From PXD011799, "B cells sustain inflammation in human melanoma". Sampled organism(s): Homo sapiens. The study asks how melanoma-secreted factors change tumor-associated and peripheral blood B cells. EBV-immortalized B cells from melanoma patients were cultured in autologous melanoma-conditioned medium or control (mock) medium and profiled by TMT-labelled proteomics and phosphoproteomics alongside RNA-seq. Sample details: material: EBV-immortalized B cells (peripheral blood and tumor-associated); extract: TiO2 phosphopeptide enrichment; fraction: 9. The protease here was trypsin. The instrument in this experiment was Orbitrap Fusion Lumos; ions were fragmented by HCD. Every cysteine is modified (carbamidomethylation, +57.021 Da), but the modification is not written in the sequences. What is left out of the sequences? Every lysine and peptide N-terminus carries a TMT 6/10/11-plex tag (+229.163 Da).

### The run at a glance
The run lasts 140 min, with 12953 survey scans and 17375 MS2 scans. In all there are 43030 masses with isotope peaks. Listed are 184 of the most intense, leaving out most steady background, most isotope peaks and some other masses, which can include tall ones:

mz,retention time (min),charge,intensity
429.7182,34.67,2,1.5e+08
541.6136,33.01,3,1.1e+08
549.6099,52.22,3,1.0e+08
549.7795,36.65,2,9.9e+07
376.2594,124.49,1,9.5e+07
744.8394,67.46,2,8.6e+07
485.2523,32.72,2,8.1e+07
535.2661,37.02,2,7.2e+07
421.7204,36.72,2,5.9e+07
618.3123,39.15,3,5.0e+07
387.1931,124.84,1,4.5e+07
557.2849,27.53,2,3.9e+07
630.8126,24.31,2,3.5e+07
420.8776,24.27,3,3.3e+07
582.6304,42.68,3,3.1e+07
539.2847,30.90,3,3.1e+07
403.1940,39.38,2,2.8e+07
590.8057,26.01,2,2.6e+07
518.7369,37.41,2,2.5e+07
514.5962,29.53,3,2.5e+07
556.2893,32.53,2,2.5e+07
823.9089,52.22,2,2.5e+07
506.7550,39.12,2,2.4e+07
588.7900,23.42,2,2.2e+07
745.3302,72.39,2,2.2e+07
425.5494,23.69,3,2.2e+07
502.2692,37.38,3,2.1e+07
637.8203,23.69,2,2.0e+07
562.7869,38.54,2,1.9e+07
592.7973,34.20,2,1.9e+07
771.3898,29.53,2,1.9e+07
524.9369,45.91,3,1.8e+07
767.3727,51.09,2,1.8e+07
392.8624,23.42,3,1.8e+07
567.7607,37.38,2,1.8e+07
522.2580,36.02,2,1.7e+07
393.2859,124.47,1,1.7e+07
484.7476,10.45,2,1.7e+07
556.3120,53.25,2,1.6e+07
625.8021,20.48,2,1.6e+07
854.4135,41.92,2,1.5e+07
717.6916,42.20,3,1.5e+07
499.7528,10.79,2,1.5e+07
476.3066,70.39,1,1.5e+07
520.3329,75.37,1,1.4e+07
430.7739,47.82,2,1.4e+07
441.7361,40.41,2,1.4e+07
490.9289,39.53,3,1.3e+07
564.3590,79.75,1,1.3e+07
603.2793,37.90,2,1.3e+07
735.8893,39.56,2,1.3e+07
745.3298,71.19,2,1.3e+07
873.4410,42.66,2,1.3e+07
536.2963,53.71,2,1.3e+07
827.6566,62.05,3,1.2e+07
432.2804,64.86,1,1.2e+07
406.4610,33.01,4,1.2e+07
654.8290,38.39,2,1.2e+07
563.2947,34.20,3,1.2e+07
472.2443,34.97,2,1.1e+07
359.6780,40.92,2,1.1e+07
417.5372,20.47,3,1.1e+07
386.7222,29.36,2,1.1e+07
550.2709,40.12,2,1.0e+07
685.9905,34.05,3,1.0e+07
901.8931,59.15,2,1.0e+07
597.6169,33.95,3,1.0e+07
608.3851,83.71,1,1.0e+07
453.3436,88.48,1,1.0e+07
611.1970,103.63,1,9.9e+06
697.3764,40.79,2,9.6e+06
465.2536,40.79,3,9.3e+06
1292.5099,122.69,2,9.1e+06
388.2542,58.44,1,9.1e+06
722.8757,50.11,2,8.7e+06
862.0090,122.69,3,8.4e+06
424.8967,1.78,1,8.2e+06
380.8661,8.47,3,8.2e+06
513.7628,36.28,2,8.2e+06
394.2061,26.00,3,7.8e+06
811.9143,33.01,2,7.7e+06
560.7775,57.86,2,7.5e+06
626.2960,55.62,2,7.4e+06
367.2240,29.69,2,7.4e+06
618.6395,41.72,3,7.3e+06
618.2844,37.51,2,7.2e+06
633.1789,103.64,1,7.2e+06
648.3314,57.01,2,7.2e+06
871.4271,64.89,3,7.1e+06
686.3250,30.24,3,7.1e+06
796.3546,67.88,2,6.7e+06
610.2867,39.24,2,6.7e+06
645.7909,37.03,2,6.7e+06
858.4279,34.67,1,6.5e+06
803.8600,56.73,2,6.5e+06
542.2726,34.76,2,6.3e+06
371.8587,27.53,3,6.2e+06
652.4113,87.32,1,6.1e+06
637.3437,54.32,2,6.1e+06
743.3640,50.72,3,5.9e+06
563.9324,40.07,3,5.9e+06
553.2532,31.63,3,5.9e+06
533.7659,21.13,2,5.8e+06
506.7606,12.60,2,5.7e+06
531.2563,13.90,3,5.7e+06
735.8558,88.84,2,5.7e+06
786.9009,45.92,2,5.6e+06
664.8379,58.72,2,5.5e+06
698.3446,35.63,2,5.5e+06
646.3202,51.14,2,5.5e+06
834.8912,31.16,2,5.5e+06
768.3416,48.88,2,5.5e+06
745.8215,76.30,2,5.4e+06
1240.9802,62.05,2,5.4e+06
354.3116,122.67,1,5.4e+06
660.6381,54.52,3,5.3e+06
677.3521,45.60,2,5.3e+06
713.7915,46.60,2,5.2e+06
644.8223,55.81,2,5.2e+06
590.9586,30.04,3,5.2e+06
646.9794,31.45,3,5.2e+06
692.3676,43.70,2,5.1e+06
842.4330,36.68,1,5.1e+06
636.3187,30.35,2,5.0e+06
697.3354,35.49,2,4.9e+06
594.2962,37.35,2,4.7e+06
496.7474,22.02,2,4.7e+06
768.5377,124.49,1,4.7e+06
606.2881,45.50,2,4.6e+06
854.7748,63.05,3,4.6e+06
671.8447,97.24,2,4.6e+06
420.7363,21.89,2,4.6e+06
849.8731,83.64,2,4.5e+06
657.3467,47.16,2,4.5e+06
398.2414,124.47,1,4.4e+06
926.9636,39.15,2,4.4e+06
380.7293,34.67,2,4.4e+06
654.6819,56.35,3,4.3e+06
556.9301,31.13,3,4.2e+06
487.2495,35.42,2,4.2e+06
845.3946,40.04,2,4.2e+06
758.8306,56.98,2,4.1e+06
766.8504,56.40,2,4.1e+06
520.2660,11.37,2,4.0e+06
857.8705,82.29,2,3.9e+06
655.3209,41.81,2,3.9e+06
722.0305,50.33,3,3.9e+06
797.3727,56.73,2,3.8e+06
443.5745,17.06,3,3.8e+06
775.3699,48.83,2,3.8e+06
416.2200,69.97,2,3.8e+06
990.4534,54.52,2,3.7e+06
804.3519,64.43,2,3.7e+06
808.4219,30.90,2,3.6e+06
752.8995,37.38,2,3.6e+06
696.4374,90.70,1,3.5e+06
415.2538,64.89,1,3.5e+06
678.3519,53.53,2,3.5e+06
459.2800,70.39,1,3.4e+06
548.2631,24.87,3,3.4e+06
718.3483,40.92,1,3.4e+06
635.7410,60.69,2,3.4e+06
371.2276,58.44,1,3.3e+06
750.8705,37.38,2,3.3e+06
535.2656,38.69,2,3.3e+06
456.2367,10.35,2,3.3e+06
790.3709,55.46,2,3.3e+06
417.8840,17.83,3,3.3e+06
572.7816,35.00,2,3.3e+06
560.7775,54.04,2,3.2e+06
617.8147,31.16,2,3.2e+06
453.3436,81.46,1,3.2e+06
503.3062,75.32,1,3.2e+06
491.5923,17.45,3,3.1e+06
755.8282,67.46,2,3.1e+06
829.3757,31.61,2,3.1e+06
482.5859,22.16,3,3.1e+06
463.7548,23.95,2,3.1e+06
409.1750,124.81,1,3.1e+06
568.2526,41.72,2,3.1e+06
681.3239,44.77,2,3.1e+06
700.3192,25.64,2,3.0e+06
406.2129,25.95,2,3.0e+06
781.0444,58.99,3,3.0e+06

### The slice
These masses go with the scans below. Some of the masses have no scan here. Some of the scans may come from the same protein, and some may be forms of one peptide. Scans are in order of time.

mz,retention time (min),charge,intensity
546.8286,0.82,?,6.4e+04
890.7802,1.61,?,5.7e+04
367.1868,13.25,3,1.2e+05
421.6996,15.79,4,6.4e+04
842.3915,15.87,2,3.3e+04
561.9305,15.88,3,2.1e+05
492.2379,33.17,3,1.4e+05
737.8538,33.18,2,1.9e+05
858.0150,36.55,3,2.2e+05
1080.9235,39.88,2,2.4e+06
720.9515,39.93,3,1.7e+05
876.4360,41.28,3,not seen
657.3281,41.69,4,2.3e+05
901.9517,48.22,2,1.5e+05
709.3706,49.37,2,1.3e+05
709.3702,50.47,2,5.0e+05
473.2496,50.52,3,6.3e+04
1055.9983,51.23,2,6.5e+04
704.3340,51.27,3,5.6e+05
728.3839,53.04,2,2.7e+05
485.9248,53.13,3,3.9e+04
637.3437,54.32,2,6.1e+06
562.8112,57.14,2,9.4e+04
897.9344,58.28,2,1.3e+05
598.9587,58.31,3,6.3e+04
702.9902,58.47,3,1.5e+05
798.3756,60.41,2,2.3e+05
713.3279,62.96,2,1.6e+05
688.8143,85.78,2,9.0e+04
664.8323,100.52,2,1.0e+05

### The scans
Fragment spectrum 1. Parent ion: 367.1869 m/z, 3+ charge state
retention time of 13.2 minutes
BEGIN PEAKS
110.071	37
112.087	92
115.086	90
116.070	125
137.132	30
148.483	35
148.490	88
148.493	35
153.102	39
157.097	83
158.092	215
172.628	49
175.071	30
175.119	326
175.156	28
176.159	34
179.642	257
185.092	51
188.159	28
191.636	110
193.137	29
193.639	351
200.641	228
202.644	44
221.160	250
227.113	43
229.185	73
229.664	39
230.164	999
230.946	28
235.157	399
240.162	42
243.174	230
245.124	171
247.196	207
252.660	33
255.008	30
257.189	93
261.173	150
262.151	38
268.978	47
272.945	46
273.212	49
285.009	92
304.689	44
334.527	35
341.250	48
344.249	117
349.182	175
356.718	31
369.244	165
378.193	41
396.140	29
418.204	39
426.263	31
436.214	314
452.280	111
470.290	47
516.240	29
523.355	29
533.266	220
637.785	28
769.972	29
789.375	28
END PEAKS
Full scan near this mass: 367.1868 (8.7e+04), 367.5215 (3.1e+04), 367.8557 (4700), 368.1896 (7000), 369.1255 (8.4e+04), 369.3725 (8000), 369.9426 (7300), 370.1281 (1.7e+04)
Explained peaks: 112.087 = immonium R-NH3 | 158.092 = y1-NH3+ | 175.119 = y1+ | 193.639 = b1++ | 235.157 = b2-H3PO4++ | 245.124 = y2-NH3+ | 262.151 = y2+ | 334.527 = precursor-H3PO4+++ | 349.182 = y3+ | 418.204 = y4-H2O+ | 436.214 = y4+ | 516.240 = y5-NH3+ | 533.266 = y5+
Leading candidate: RT[+79.9663]PSSSR
How sure: confident
From: Serine/arginine-rich splicing factor 11 (SRSF11, Q05519)

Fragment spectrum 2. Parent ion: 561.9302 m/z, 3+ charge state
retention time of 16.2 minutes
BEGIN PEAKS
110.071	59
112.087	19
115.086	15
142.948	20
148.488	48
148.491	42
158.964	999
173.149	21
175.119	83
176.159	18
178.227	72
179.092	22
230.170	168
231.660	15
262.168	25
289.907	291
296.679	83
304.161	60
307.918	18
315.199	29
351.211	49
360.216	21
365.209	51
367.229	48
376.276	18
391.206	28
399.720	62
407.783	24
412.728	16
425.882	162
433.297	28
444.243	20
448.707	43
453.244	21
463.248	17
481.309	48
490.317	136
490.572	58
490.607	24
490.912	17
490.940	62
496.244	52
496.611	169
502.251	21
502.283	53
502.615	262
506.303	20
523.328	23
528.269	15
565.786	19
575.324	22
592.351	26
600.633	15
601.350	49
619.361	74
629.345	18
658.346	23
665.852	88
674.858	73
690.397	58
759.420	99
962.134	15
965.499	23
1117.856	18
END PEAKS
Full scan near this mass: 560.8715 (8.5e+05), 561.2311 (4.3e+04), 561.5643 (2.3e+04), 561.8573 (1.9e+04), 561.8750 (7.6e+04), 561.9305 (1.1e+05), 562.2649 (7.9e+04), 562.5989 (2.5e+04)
Explained peaks: 110.071 = immonium H | 112.087 = immonium R-NH3 | 230.170 = intact tag | 262.168 = b2++ | 296.679 = b3-H3PO4++ | 365.209 = b4-H3PO4++ | 367.229 = b1+ | 376.276 = y1+ | 433.297 = y2+ | 448.707 = b5-H3PO4++ | 490.317 = y3+ | 506.303 = b2-NH3+ | 523.328 = b2+ | 592.351 = b3-H3PO4+ | 601.350 = y4-H2O+ | 619.361 = y4+ | 690.397 = y5+ | 759.420 = y6-H3PO4+
Leading candidate: HRS[+79.9663]HS[+79.9663]AEGGK
How sure: confident
From: Cyclin-dependent kinase 11B (CDK11B, P21127)

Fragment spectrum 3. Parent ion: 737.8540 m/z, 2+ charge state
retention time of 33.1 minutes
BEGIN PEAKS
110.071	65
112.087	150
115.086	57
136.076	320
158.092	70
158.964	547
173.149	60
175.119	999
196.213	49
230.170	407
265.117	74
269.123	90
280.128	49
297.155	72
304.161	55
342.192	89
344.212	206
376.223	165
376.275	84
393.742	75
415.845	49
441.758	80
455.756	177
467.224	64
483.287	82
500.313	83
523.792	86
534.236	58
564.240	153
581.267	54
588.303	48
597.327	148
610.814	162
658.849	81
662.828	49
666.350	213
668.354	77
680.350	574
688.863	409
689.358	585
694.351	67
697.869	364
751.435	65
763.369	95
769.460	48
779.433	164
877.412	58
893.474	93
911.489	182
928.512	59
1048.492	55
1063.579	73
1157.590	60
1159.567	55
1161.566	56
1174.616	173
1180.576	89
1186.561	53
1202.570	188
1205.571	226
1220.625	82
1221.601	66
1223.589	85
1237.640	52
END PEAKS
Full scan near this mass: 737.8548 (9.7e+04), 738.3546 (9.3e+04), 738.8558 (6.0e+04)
Explained peaks: 112.087 = immonium R-NH3 | 136.076 = immonium Y | 158.092 = y1-NH3+ | 175.119 = y1+ | 230.170 = intact tag | 304.161 = y2+ | 342.192 = b4-H3PO4++ | 344.212 = b1+ | 455.756 = b6-H3PO4++ | 467.224 = y3+ | 483.287 = b2-NH3+ | 500.313 = b2+ | 564.240 = y4-NH3+ | 581.267 = y4+ | 597.327 = b3-NH3+ | 688.863 = precursor-H3PO4++ | 689.358 = precursor-H3PO4++ isotope | 694.351 = y5+ | 763.369 = y6-H3PO4+ | 877.412 = b5-NH3+
Leading candidate: NRNS[+79.9663]INYER
How sure: confident
From: Bone morphogenetic protein receptor type-2 (BMPR2, Q13873)

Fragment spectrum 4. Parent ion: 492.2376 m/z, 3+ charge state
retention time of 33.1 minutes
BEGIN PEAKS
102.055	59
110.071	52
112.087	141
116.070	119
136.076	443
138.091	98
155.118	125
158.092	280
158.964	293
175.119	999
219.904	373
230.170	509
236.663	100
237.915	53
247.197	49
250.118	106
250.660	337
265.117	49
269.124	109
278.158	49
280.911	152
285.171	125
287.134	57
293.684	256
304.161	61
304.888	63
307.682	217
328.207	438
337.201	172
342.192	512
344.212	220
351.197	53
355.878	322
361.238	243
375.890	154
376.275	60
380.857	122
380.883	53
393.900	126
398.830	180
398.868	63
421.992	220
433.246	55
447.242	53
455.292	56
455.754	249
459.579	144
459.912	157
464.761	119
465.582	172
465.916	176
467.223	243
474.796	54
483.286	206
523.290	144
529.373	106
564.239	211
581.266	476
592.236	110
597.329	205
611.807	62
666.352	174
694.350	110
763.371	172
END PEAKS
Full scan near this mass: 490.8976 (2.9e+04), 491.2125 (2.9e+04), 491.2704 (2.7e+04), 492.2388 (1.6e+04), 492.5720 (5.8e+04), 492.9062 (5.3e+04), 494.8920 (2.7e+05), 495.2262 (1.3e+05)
Same neutral mass as scan 3, in a different charge state and at about the same time. The peaks in common include scan 3's b1+, y1+, y2+, y3+, y4+ and y5+.
Explained peaks: 102.055 = immonium E | 112.087 = immonium R-NH3 | 136.076 = immonium Y | 158.092 = y1-NH3+ | 175.119 = y1+ | 230.170 = intact tag | 250.660 = b2++ | 287.134 = y2-NH3+ | 304.161 = y2+ | 307.682 = b3++ | 342.192 = b4-H3PO4++ | 344.212 = b1+ | 455.754 = b6-H3PO4++ | 459.579 = precursor-H3PO4+++ | 459.912 = precursor-H3PO4+++ isotope | 467.223 = y3+ | 483.286 = b2-NH3+ | 564.239 = y4-NH3+ | 581.266 = y4+ | 597.329 = b3-NH3+ | 694.350 = y5+ | 763.371 = y6-H3PO4+
Leading candidate: NRNS[+79.9663]INYER
How sure: confident
From: Bone morphogenetic protein receptor type-2 (BMPR2, Q13873)

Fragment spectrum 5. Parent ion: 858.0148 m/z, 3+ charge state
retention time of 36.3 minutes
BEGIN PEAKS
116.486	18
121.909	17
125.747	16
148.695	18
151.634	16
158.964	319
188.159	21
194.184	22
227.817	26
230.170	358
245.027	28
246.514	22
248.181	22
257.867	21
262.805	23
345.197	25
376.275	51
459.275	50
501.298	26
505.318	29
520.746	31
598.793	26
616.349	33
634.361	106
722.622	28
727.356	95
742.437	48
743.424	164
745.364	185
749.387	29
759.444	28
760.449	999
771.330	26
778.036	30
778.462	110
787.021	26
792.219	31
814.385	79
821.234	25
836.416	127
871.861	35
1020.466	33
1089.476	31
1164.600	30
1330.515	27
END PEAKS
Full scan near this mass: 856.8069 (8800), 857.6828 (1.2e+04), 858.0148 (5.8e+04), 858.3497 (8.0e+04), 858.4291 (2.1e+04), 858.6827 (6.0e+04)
Explained peaks: 230.170 = intact tag | 345.197 = b1+ | 376.275 = y1+ | 501.298 = b2+ | 505.318 = y2+ | 520.746 = b7-H3PO4++ | 598.793 = b8-H3PO4++ | 616.349 = y3-H2O+ | 634.361 = y3+ | 727.356 = b4-H2O+ | 745.364 = b4+ | 749.387 = y4+ | 814.385 = b5-H3PO4+ | 836.416 = y5+ | 1020.466 = y7-H3PO4+
Leading candidate: DREDS[+79.9663]PERCS[+79.9663]DSDEEK
How sure: probable
Close rivals: DREDS[+79.9663]PERCSDS[+79.9663]DEEK (unlikely)
Too few site-determining ions to place the modification firmly.
From: Clathrin interactor 1 (CLINT1, Q14677)

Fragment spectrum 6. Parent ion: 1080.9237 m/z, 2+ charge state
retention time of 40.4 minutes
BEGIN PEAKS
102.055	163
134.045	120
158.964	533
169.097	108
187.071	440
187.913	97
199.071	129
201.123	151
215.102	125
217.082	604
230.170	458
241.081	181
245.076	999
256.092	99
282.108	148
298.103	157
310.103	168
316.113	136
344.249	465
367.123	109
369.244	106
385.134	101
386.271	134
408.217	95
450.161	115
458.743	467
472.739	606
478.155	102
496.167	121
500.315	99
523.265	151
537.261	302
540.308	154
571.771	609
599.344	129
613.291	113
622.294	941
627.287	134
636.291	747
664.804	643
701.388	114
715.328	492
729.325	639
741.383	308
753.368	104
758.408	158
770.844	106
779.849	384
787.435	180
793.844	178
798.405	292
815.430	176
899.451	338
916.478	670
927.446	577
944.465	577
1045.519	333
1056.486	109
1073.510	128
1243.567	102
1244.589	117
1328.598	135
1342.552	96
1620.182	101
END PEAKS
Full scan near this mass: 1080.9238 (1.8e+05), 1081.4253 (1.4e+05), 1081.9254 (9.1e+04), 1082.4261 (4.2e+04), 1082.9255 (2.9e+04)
Explained peaks: 102.055 = immonium E | 134.045 = y1+ | 187.071 = int(GE) | 215.102 = int(VD) | 230.170 = intact tag | 245.076 = y2-H2O+ | 298.103 = int(GEE-H2O) | 316.113 = int(GEE) | 386.271 = b1+ | 472.739 = b9++ | 500.315 = b3+ | 537.261 = b10++ | 540.308 = b4-NH3+ | 571.771 = b11-H3PO4++ | 636.291 = b12-H3PO4++ | 664.804 = b13-H3PO4++ | 701.388 = b6+ | 729.325 = b14-H3PO4++ | 741.383 = b7-NH3+ | 758.408 = b7+ | 787.435 = a8+ | 793.844 = b15-H3PO4++ | 798.405 = b8-NH3+ | 815.430 = b8+ | 916.478 = a9+ | 927.446 = b9-NH3+ | 944.465 = b9+ | 1045.519 = a10+ | 1056.486 = b10-NH3+ | 1073.510 = b10+ | 1328.598 = b13-H3PO4+
Leading candidate: RGGGSGGGEES[+79.9663]EGEEVDED
How sure: confident
From: Transcriptional regulator protein Pur-beta (PURB, Q96QR8)

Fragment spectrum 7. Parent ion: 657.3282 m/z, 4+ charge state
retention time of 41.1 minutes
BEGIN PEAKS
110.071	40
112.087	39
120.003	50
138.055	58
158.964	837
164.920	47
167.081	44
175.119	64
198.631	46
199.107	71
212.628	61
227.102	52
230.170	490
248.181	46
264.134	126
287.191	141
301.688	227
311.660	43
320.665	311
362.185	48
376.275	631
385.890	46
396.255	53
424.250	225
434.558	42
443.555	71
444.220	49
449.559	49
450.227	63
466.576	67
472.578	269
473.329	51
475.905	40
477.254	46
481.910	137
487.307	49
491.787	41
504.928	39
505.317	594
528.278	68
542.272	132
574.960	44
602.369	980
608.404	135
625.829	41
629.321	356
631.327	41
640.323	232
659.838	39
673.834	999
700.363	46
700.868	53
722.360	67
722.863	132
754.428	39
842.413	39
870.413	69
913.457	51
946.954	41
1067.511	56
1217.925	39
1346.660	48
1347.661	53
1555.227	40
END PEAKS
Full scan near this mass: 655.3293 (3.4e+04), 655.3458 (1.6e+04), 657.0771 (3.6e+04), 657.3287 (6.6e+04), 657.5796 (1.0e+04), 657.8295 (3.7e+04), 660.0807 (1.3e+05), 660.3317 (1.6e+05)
Explained peaks: 110.071 = immonium H | 112.087 = immonium R-NH3 | 199.107 = int(PT) | 212.628 = b2++ | 227.102 = int(PE) | 230.170 = intact tag | 287.191 = b1+ | 301.688 = y3++ | 311.660 = b4-H2O++ | 320.665 = b4++ | 362.185 = b5-H2O++ | 376.275 = y1+ | 396.255 = a2+ | 424.250 = b2+ | 444.220 = int(TEGR) | 487.307 = y2-H2O+ | 505.317 = y2+ | 542.272 = b8++ | 602.369 = y3+ | 640.323 = b4+ | 673.834 = b11-H3PO4++ | 722.360 = b12-H3PO4++ | 842.413 = a6+ | 870.413 = b6+ | 913.457 = b16-H3PO4++ | 1346.660 = b11-H3PO4+ | 1347.661 = b11-H3PO4+ isotope
Leading candidate: GHTDTEGRPPS[+79.9663]PPPTSTPEK
How sure: confident
From: Heat shock factor protein 1 (HSF1, Q00613)

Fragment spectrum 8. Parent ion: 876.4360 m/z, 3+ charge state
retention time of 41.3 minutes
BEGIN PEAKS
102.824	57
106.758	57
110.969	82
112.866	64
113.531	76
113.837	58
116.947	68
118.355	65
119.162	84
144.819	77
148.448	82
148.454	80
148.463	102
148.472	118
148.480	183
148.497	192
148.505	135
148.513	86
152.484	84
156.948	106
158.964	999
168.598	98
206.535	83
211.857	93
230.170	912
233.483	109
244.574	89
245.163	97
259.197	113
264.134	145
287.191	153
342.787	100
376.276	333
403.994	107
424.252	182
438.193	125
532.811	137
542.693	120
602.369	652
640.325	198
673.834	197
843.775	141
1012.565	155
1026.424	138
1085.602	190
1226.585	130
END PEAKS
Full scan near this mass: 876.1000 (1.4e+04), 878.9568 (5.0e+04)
Explained peaks: 230.170 = intact tag | 259.197 = a1+ | 287.191 = b1+ | 376.276 = y1+ | 424.252 = b2+ | 602.369 = y3+ | 640.325 = b4+ | 673.834 = b11-H3PO4++ | 1085.602 = y8+
Leading candidate: GHTDTEGRPPS[+79.9663]PPPTSTPEK isolated at M+1
How sure: likely
Close rivals: GHTDT[+79.9663]EGRPPSPPPTSTPEK isolated at M+1 (unlikely)
Too few site-determining ions to place the modification firmly.
From: Heat shock factor protein 1 (HSF1, Q00613)

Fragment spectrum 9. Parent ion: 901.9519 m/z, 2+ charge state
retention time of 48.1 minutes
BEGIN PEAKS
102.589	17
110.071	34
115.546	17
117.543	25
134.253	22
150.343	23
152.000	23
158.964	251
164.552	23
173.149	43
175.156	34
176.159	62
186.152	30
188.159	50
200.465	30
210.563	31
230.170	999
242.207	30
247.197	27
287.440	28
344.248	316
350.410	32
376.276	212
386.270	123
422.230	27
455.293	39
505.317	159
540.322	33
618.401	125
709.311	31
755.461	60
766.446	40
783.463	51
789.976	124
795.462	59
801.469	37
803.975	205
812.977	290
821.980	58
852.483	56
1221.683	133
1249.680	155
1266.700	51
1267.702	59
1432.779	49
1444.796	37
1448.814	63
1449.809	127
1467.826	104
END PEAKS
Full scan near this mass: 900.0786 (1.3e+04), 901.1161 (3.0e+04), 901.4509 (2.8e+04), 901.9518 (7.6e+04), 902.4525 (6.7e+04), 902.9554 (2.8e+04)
Explained peaks: 110.071 = immonium H | 230.170 = intact tag | 376.276 = y1+ | 386.270 = b1+ | 455.293 = b2-H3PO4+ | 505.317 = y2+ | 618.401 = y3+ | 709.311 = y9++ | 755.461 = y4+ | 783.463 = b5-H3PO4+
Leading candidate: RS[+79.9663]LTNS[+79.9663]HLEK
How sure: likely
Close rivals: RSLT[+79.9663]NS[+79.9663]HLEK (unlikely)
Too few site-determining ions to place the modification firmly.
From: Sodium-coupled neutral amino acid symporter 1 (SLC38A1, Q9H2H9)

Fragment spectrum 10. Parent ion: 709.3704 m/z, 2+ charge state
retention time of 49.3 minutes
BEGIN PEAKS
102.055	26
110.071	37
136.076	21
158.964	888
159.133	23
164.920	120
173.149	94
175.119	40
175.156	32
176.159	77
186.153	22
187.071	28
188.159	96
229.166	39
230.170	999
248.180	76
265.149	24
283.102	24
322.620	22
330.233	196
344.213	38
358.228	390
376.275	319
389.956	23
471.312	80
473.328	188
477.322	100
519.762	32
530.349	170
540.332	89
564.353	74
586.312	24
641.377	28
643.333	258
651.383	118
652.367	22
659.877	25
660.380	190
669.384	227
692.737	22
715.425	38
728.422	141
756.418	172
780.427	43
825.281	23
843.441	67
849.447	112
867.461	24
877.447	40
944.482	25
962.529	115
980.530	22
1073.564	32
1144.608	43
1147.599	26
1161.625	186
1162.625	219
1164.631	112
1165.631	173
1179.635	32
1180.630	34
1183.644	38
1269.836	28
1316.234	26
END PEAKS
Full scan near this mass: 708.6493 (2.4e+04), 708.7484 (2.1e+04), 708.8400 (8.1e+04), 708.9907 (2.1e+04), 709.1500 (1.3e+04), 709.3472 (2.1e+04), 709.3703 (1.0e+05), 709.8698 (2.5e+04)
Explained peaks: 102.055 = immonium E | 230.170 = intact tag | 330.233 = a1+ | 358.228 = b1+ | 376.275 = y1+ | 471.312 = b2+ | 477.322 = y2+ | 540.332 = b3-H3PO4+ | 564.353 = y3+ | 651.383 = y4+ | 660.380 = precursor-H3PO4++ | 780.427 = y5+ | 843.441 = b6-H3PO4+ | 849.447 = y6-H3PO4+ | 944.482 = b7-H3PO4+ | 962.529 = y7-H3PO4+
Leading candidate: QLS[+79.9663]ESSTK
How sure: confident
From: Rab11 family-interacting protein 1 (RAB11FIP1, Q6WKZ4)

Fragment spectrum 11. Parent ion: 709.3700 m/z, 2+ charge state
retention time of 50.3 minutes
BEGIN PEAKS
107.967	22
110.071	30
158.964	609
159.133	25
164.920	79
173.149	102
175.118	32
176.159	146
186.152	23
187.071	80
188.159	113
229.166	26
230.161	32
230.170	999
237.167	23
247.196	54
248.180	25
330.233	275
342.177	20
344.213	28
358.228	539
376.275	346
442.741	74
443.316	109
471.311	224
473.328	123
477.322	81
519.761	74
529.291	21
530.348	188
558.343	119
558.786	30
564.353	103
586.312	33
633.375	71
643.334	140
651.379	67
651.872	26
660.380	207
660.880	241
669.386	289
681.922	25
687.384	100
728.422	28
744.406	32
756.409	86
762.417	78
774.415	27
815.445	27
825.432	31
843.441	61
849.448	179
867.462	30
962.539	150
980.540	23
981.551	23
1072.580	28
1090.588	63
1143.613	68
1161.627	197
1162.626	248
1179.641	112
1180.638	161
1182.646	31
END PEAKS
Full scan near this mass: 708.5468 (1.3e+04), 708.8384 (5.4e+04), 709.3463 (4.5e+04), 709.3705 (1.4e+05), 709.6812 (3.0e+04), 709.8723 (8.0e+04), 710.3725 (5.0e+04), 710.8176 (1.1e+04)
Same precursor as scan 10. A modification may sit on another residue here, which would move the fragments between the two sites. Recurring here: scan 10's b1+, b2+, y1+, y2+ and y3+.
Explained peaks: 230.170 = intact tag | 330.233 = a1+ | 358.228 = b1+ | 376.275 = y1+ | 443.316 = a2+ | 471.311 = b2+ | 477.322 = y2+ | 530.348 = a3+ | 558.343 = b3+ | 564.353 = y3+ | 633.375 = y4-H3PO4+ | 660.380 = precursor-H3PO4++ | 660.880 = precursor-H3PO4++ isotope | 687.384 = b4+ | 756.409 = b5-H3PO4+ | 762.417 = y5-H3PO4+ | 843.441 = b6-H3PO4+ | 849.448 = y6-H3PO4+ | 962.539 = y7-H3PO4+
Leading candidate: QLSES[+79.9663]STK
How sure: probable
Close rivals: QLSESS[+79.9663]TK (unlikely)
Too few site-determining ions to place the modification firmly.
From: Rab11 family-interacting protein 1 (RAB11FIP1, Q6WKZ4)

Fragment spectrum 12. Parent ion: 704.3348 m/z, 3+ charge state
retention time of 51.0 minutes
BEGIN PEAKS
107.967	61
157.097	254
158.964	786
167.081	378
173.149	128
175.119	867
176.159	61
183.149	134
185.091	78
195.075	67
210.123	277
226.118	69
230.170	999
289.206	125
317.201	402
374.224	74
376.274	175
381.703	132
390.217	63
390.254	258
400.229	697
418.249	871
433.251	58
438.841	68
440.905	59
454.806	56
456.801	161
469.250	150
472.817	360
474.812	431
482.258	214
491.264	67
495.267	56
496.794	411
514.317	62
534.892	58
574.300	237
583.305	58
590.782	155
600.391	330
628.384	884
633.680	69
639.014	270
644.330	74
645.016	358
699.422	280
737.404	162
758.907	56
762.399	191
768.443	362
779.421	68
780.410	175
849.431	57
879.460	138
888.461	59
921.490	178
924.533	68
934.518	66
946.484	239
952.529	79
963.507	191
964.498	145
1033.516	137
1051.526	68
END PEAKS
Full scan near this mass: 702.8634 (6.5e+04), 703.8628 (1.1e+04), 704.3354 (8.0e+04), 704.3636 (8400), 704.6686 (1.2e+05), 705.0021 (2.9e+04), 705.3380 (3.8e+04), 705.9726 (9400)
Explained peaks: 157.097 = int(PS-CO) | 167.081 = int(PS-H2O) | 175.119 = y1+ | 185.091 = int(PS) | 226.118 = int(PQ) | 230.170 = intact tag | 289.206 = a1+ | 317.201 = b1+ | 390.217 = y7-H3PO4++ | 390.254 = a2+ | 400.229 = y3+ | 418.249 = b2+ | 469.250 = y4-H3PO4+ | 482.258 = y9-H3PO4++ | 495.267 = int(PSPGR) | 574.300 = y11-H3PO4++ | 600.391 = a4+ | 628.384 = b4+ | 699.422 = b5+ | 768.443 = b6-H3PO4+ | 779.421 = y7-H3PO4+ | 952.529 = b8-H3PO4+ | 963.507 = y9-H3PO4+
Leading candidate: STPLAS[+79.9663]PSPSPGRS[+79.9663]PQR
How sure: likely
Close rivals: STPLAS[+79.9663]PSPS[+79.9663]PGRSPQR (unlikely)
Too few site-determining ions to place the modification firmly.
From: Protein ELYS (AHCTF1, Q8WYP5)

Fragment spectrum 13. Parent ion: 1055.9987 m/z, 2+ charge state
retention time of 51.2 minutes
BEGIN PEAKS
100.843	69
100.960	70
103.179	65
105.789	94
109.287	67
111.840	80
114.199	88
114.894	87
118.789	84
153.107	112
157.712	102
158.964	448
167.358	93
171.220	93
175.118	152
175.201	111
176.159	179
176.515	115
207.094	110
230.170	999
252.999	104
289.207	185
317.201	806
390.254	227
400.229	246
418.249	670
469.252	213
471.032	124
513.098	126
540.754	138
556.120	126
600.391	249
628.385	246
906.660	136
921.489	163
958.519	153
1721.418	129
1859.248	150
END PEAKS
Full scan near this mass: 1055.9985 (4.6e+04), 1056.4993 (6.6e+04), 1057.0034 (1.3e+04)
Explained peaks: 175.118 = y1+ | 230.170 = intact tag | 289.207 = a1+ | 317.201 = b1+ | 390.254 = a2+ | 400.229 = y3+ | 418.249 = b2+ | 469.252 = y4-H3PO4+ | 600.391 = a4+ | 628.385 = b4+
Leading candidate: STPLAS[+79.9663]PSPSPGRS[+79.9663]PQR
How sure: possible
Close rivals: STPLASPSPS[+79.9663]PGRS[+79.9663]PQR (unlikely); STPLASPS[+79.9663]PSPGRS[+79.9663]PQR (unlikely)
Too few site-determining ions to place the modification firmly.
From: Protein ELYS (AHCTF1, Q8WYP5), if the peptide is right

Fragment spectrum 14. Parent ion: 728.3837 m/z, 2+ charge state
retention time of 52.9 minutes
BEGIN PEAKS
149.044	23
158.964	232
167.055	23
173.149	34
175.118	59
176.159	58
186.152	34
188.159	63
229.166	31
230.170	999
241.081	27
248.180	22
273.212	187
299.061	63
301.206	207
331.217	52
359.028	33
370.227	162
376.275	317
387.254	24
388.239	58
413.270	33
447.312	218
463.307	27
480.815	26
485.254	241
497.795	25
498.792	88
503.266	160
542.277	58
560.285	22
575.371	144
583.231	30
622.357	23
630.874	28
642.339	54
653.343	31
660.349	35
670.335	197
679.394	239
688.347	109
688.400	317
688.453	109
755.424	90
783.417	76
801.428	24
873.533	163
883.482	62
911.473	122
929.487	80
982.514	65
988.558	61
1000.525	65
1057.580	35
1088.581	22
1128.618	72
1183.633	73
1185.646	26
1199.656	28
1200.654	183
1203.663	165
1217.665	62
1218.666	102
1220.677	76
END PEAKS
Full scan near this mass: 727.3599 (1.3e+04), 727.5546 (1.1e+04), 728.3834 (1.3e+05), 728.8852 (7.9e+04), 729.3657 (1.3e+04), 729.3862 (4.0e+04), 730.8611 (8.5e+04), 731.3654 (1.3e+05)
Explained peaks: 230.170 = intact tag | 273.212 = a1+ | 301.206 = b1+ | 370.227 = b2-H3PO4+ | 376.275 = y1+ | 447.312 = y2+ | 485.254 = b3-H3PO4+ | 542.277 = b4-H3PO4+ | 575.371 = y3+ | 583.231 = b3+ | 670.335 = b5-H3PO4+ | 679.394 = precursor-H3PO4++ | 688.453 = y4+ | 783.417 = b6-H3PO4+ | 873.533 = y6+ | 911.473 = b7-H3PO4+ | 982.514 = b8-H3PO4+ | 988.558 = y7+ | 1057.580 = y8-H3PO4+
Leading candidate: AS[+79.9663]DGQLQAK
How sure: confident
From: SH2 domain-containing protein 3A (SH2D3A, Q9BRG2)

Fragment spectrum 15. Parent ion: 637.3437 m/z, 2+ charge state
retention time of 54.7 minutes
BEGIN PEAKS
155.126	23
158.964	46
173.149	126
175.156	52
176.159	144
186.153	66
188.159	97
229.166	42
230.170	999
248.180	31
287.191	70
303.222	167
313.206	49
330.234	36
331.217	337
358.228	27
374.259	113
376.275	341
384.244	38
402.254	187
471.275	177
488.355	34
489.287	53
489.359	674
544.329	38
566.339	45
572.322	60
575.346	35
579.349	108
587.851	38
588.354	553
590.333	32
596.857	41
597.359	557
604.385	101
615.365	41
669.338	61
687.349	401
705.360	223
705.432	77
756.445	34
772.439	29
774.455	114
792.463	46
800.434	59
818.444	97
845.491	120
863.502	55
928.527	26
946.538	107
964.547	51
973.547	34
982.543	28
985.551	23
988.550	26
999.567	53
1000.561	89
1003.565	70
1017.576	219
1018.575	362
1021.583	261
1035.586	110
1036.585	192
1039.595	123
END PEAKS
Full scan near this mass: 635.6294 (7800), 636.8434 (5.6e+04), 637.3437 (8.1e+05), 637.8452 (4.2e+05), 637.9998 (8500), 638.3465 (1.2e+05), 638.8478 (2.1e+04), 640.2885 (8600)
Explained peaks: 230.170 = intact tag | 303.222 = a1+ | 331.217 = b1+ | 374.259 = a2+ | 376.275 = y1+ | 384.244 = b2-H2O+ | 402.254 = b2+ | 471.275 = b3-H3PO4+ | 489.359 = y2+ | 572.322 = b4-H3PO4+ | 588.354 = precursor-H3PO4++ | 604.385 = y3+ | 687.349 = b5-H3PO4+ | 705.432 = y4+ | 774.455 = y5-H3PO4+ | 800.434 = b6-H3PO4+ | 845.491 = y6-H3PO4+
Leading candidate: TAS[+79.9663]TDLK
How sure: likely
Close rivals: TAST[+79.9663]DLK (unlikely)
Too few site-determining ions to place the modification firmly.
From: Rab11 family-interacting protein 1 (RAB11FIP1, Q6WKZ4)

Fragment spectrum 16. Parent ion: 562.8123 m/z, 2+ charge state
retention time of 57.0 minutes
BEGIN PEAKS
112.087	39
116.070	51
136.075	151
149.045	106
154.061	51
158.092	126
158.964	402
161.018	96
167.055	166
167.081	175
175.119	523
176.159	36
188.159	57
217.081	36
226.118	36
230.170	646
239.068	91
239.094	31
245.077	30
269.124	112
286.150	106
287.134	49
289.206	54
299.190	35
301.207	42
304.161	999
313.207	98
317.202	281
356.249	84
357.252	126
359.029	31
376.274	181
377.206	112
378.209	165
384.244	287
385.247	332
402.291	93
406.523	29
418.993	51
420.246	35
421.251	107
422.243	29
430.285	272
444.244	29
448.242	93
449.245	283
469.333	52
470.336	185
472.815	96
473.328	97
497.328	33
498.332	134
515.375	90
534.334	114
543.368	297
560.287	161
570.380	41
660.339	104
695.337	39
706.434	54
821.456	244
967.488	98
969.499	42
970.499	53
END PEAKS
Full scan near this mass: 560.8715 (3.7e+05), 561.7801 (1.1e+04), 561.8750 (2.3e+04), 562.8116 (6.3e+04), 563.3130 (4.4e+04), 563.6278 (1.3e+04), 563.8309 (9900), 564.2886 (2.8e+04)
Explained peaks: 112.087 = immonium R-NH3 | 136.075 = immonium Y | 158.092 = y1-NH3+ | 175.119 = y1+ | 230.170 = intact tag | 286.150 = y2-H2O+ | 287.134 = y2-NH3+ | 289.206 = a1+ | 304.161 = y2+ | 317.202 = b1+ | 402.291 = a2+ | 430.285 = b2+ | 515.375 = a3+ | 543.368 = b3+ | 695.337 = y5+ | 706.434 = b4+ | 821.456 = b5+
Leading candidate: SILYDER
How sure: probable
From: Proteasome subunit alpha type-2 (PSMA2, P25787)

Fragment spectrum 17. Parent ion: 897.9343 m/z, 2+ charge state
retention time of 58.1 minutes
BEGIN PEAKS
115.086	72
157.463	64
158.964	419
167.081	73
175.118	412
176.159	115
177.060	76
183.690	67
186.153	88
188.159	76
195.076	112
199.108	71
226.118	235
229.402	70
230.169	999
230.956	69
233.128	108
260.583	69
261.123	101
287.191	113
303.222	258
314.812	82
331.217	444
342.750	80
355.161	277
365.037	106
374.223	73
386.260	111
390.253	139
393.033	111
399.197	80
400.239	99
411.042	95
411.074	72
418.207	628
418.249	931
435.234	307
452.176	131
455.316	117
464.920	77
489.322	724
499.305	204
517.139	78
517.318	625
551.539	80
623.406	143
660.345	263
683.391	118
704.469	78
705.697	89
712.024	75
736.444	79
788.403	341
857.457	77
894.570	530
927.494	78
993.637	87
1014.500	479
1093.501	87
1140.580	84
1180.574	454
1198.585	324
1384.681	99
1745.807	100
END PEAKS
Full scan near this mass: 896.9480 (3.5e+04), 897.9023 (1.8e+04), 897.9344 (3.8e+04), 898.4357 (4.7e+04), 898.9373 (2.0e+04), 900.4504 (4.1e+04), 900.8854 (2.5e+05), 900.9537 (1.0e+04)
Explained peaks: 175.118 = y1+ | 226.118 = int(QP) | 230.169 = intact tag | 233.128 = int(PY-CO) | 261.123 = int(PY) | 303.222 = a1+ | 331.217 = b1+ | 355.161 = int(PEQ) | 390.253 = a2+ | 400.239 = b2-H2O+ | 418.207 = y3-NH3+ | 418.249 = b2+ | 435.234 = y3+ | 489.322 = a3+ | 499.305 = b3-H2O+ | 517.318 = b3+ | 660.345 = y5+ | 683.391 = b5-H3PO4+ | 788.403 = y6+ | 1014.500 = y8+ | 1180.574 = y10-H3PO4+
Leading candidate: TSVPS[+79.9663]PEQPQPYR
How sure: confident
From: DENN domain-containing protein 1A (DENND1A, Q8TEH3)

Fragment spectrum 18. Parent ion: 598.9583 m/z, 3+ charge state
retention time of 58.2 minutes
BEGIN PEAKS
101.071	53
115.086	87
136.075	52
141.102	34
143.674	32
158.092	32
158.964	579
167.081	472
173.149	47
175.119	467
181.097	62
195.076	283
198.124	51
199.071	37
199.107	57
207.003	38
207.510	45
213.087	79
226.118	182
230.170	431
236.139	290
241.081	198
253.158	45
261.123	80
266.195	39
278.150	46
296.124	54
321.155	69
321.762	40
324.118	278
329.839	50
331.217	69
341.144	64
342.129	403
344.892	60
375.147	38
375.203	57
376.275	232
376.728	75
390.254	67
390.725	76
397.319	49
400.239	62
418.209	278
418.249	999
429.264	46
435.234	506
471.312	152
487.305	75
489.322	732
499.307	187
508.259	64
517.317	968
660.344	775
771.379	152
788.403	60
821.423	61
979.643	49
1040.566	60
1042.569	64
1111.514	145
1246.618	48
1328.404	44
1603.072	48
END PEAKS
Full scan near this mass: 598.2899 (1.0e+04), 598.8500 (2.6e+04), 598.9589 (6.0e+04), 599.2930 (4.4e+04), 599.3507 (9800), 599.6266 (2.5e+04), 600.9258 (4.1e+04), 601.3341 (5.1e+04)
Same neutral mass as scan 17, at another charge and at about the same time. Shared peaks include scan 17's b1+, b2+, b3+, y1+, y3+, y5+ and y6+.
Explained peaks: 101.071 = immonium Q | 136.075 = immonium Y | 158.092 = y1-NH3+ | 175.119 = y1+ | 198.124 = int(QP-CO) | 226.118 = int(QP) | 230.170 = intact tag | 261.123 = int(PY) | 321.155 = y2-NH3+ | 331.217 = b1+ | 390.254 = a2+ | 400.239 = b2-H2O+ | 418.209 = y3-NH3+ | 418.249 = b2+ | 435.234 = y3+ | 489.322 = a3+ | 499.307 = b3-H2O+ | 517.317 = b3+ | 660.344 = y5+ | 771.379 = y6-NH3+ | 788.403 = y6+
Leading candidate: TSVPS[+79.9663]PEQPQPYR
How sure: confident
From: DENN domain-containing protein 1A (DENND1A, Q8TEH3)

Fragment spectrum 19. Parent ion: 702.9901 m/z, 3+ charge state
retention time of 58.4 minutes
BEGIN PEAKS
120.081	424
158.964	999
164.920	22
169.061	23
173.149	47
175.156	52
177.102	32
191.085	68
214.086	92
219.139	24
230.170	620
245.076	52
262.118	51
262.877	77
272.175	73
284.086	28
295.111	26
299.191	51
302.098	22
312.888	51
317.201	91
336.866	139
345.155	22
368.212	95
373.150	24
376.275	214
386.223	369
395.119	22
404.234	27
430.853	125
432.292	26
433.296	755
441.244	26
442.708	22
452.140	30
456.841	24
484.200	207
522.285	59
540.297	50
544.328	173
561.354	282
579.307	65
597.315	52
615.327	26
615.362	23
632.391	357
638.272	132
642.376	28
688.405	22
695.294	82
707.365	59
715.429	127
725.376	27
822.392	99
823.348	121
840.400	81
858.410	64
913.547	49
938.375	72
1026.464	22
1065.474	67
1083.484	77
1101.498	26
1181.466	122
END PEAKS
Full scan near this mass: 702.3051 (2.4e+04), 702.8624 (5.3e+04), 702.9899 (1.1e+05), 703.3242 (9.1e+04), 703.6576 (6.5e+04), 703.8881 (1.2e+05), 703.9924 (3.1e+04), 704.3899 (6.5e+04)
Explained peaks: 120.081 = immonium F | 230.170 = intact tag | 245.076 = int(DE) | 262.118 = int(GGF) | 284.086 = int(DEG-H2O) | 295.111 = int(FM[+15.9949]) | 302.098 = int(DEG) | 317.201 = b1+ | 376.275 = y1+ | 386.223 = b2-H3PO4+ | 433.296 = y2+ | 484.200 = b2+ | 540.297 = b4-H3PO4+ | 544.328 = y3-NH3+ | 561.354 = y3+ | 597.315 = b5-H3PO4+ | 615.362 = y4-NH3+ | 632.391 = y4+ | 638.272 = b4+ | 695.294 = b5+ | 715.429 = y5-CH4SO+ | 725.376 = b6-H3PO4+ | 823.348 = b6+ | 840.400 = b7-H3PO4+ | 938.375 = b7+ | 1026.464 = b9-H3PO4+ | 1083.484 = b10-H3PO4+ | 1181.466 = b10+
Leading candidate: SS[+79.9663]PGGQDEGGFM[+15.9949]AQGK
How sure: confident
From: Paxillin (PXN, P49023)

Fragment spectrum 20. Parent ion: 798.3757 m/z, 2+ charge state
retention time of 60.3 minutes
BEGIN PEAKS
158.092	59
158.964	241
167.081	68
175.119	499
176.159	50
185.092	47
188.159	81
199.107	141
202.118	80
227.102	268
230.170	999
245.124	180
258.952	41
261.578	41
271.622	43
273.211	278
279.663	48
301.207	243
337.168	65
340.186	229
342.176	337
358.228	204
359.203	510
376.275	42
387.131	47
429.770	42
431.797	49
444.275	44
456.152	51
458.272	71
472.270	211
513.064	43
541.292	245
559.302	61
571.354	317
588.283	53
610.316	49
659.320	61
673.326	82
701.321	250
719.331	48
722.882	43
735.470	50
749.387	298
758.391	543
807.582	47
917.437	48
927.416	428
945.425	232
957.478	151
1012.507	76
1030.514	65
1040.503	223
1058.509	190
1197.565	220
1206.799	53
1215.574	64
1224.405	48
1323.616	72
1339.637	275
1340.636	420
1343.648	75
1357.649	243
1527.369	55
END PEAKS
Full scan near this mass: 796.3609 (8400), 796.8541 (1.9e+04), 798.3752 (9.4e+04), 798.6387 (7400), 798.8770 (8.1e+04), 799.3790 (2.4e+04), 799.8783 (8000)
Explained peaks: 158.092 = y1-NH3+ | 167.081 = int(PS-H2O) | 175.119 = y1+ | 185.092 = int(PS) | 199.107 = int(PE-CO) | 227.102 = int(PE) | 230.170 = intact tag | 245.124 = y2-NH3+ | 273.211 = a1+ | 301.207 = b1+ | 340.186 = int(PEL) | 342.176 = y3-NH3+ | 358.228 = b2+ | 359.203 = y3+ | 387.131 = int(CPE) | 444.275 = a3+ | 458.272 = y4+ | 472.270 = b3+ | 541.292 = b4-H3PO4+ | 571.354 = y5+ | 701.321 = b5-H3PO4+ | 749.387 = precursor-H3PO4++ | 927.416 = b7-H3PO4+ | 957.478 = y8+ | 1040.503 = b8-H3PO4+ | 1197.565 = y11-H3PO4+
Leading candidate: AGNS[+79.9663]CPELVPSR
How sure: confident
From: Transforming acidic coiled-coil-containing protein 1 (TACC1, O75410)

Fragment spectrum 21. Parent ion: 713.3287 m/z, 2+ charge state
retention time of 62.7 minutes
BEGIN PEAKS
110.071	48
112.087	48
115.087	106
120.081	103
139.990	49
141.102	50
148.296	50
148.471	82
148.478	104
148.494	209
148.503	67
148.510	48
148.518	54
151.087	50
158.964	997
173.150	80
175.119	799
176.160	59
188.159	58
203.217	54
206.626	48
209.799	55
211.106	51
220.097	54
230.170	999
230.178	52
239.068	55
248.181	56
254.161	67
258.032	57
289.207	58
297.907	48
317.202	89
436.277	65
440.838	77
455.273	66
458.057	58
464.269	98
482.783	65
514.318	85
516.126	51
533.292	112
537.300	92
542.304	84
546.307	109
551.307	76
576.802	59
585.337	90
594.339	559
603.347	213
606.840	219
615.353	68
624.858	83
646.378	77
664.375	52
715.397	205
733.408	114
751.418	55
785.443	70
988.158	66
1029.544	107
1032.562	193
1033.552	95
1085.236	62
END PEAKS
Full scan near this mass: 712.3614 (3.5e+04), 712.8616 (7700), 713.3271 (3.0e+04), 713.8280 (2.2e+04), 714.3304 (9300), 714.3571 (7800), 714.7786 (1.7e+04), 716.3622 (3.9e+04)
Explained peaks: 112.087 = immonium R-NH3 | 120.081 = immonium F | 175.119 = y1+ | 230.170 = intact tag | 289.207 = a1+ | 317.202 = b1+ | 436.277 = a2+ | 464.269 = b2+ | 533.292 = b3-H2O+ | 551.307 = b3+ | 646.378 = b4-H2O+ | 733.408 = b5-H3PO4+
Leading candidate: SFSIS[+79.9663]PS[+79.9663]RR
How sure: probable
From: Protein SON (SON, P18583)

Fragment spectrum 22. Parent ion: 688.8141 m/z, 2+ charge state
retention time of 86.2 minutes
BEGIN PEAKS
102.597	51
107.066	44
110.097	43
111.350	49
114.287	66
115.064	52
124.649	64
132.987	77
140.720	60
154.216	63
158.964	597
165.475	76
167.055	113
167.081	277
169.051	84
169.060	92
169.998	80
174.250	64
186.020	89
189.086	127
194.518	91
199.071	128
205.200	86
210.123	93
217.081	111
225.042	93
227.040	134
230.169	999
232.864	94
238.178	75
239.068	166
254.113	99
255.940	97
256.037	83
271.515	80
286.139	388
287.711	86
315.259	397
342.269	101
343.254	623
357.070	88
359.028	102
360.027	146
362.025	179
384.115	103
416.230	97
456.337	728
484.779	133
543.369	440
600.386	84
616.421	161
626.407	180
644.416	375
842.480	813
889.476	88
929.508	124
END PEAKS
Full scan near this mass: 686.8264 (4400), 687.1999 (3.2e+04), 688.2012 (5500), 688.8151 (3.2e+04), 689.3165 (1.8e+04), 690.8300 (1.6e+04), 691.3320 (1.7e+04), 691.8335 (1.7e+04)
Explained peaks: 189.086 = y2-H3PO4+ | 230.169 = intact tag | 286.139 = y3-H3PO4+ | 315.259 = a1+ | 343.254 = b1+ | 384.115 = y3+ | 456.337 = b2+ | 543.369 = b3+ | 616.421 = a4+ | 626.407 = b4-H2O+ | 644.416 = b4+ | 842.480 = b6-CH4SO+ | 929.508 = b7-CH4SO+
Leading candidate: ILSTM[+15.9949]DSPST[+79.9663]
How sure: possible
Close rivals: ILSTM[+15.9949]DSPS[+79.9663]T (unlikely); ILSTM[+15.9949]DS[+79.9663]PST (unlikely)
Too few site-determining ions to place the modification firmly.
From: Acetyl-CoA carboxylase 1 (ACACA, Q13085)

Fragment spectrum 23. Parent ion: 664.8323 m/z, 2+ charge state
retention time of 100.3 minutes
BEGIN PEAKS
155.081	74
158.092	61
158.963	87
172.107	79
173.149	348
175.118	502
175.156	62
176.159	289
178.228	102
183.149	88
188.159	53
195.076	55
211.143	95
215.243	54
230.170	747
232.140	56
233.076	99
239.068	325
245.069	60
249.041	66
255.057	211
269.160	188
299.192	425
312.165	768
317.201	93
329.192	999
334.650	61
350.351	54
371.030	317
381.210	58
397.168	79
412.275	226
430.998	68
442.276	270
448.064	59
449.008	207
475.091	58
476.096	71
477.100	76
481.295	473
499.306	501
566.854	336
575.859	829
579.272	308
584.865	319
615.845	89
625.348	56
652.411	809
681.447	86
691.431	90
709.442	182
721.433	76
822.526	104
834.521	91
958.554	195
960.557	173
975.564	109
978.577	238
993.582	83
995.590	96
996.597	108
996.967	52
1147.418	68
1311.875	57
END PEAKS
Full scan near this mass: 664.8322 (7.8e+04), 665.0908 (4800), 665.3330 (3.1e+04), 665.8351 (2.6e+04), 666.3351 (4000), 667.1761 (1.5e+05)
Explained peaks: 158.092 = y1-NH3+ | 175.118 = y1+ | 230.170 = intact tag | 232.140 = y2+ | 312.165 = y3-NH3+ | 329.192 = y3+ | 397.168 = b1+ | 412.275 = b2-H3PO4+ | 442.276 = y4+ | 579.272 = b3-H3PO4+ | 615.845 = precursor-H3PO4++ | 652.411 = y6+ | 721.433 = y7-H3PO4+ | 834.521 = y8-H3PO4+
Leading candidate: S[+79.9663]LS[+79.9663]PILPGR
How sure: confident
From: Rho guanine nucleotide exchange factor 18 (ARHGEF18, Q6ZSZ5)

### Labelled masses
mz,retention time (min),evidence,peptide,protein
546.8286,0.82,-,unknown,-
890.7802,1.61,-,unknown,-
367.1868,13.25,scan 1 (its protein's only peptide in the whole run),RT[+79.9663]PSSSR,SRSF11 (rests on one peptide)
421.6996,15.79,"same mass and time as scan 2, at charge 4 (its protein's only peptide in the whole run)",HRS[+79.9663]HS[+79.9663]AEGGK,CDK11B (rests on one peptide)
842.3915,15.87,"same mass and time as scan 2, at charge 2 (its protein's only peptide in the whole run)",HRS[+79.9663]HS[+79.9663]AEGGK,CDK11B (rests on one peptide)
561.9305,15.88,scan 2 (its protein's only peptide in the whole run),HRS[+79.9663]HS[+79.9663]AEGGK,CDK11B (rests on one peptide)
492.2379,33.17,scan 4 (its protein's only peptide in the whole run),NRNS[+79.9663]INYER,BMPR2 (rests on one peptide)
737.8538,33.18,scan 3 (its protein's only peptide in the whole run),NRNS[+79.9663]INYER,BMPR2 (rests on one peptide)
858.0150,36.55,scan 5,DREDS[+79.9663]PERCS[+79.9663]DSDEEK (site uncertain),CLINT1
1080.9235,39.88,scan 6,RGGGSGGGEES[+79.9663]EGEEVDED,PURB
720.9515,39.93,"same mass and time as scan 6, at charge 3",RGGGSGGGEES[+79.9663]EGEEVDED,PURB
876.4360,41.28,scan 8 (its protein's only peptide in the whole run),GHTDTEGRPPS[+79.9663]PPPTSTPEK isolated at M+1 (site uncertain),HSF1 (rests on one peptide)
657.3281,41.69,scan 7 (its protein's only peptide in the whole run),GHTDTEGRPPS[+79.9663]PPPTSTPEK,HSF1 (rests on one peptide)
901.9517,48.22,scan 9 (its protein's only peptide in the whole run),RS[+79.9663]LTNS[+79.9663]HLEK (site uncertain),SLC38A1 (rests on one peptide)
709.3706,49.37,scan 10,QLS[+79.9663]ESSTK,RAB11FIP1
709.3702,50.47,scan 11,QLSES[+79.9663]STK (site uncertain),RAB11FIP1
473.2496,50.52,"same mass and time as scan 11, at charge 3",QLSES[+79.9663]STK (site uncertain),RAB11FIP1
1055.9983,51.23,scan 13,STPLAS[+79.9663]PSPSPGRS[+79.9663]PQR (only a guess),"AHCTF1, if the peptide is right"
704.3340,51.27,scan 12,STPLAS[+79.9663]PSPSPGRS[+79.9663]PQR (site uncertain),AHCTF1
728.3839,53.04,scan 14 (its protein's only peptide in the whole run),AS[+79.9663]DGQLQAK,SH2D3A (rests on one peptide)
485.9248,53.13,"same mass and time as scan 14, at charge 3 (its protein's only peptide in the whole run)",AS[+79.9663]DGQLQAK,SH2D3A (rests on one peptide)
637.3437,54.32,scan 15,TAS[+79.9663]TDLK (site uncertain),RAB11FIP1
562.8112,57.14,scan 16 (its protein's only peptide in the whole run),SILYDER,PSMA2 (rests on one peptide)
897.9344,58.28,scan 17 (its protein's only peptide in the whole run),TSVPS[+79.9663]PEQPQPYR,DENND1A (rests on one peptide)
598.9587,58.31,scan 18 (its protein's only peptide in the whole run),TSVPS[+79.9663]PEQPQPYR,DENND1A (rests on one peptide)
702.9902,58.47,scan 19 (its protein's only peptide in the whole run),SS[+79.9663]PGGQDEGGFM[+15.9949]AQGK,PXN (rests on one peptide)
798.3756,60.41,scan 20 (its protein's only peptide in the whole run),AGNS[+79.9663]CPELVPSR,TACC1 (rests on one peptide)
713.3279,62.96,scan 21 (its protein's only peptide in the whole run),SFSIS[+79.9663]PS[+79.9663]RR,SON (rests on one peptide)
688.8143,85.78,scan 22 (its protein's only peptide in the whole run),ILSTM[+15.9949]DSPST[+79.9663] (site uncertain),ACACA (rests on one peptide)
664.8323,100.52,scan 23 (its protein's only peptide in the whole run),S[+79.9663]LS[+79.9663]PILPGR,ARHGEF18 (rests on one peptide)

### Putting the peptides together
- Scans 10, 11 and 15: 2 peptides of Rab11 family-interacting protein 1 (RAB11FIP1, Q6WKZ4). These scans cover residues 278-284 and 380-387 of its 1283 residues.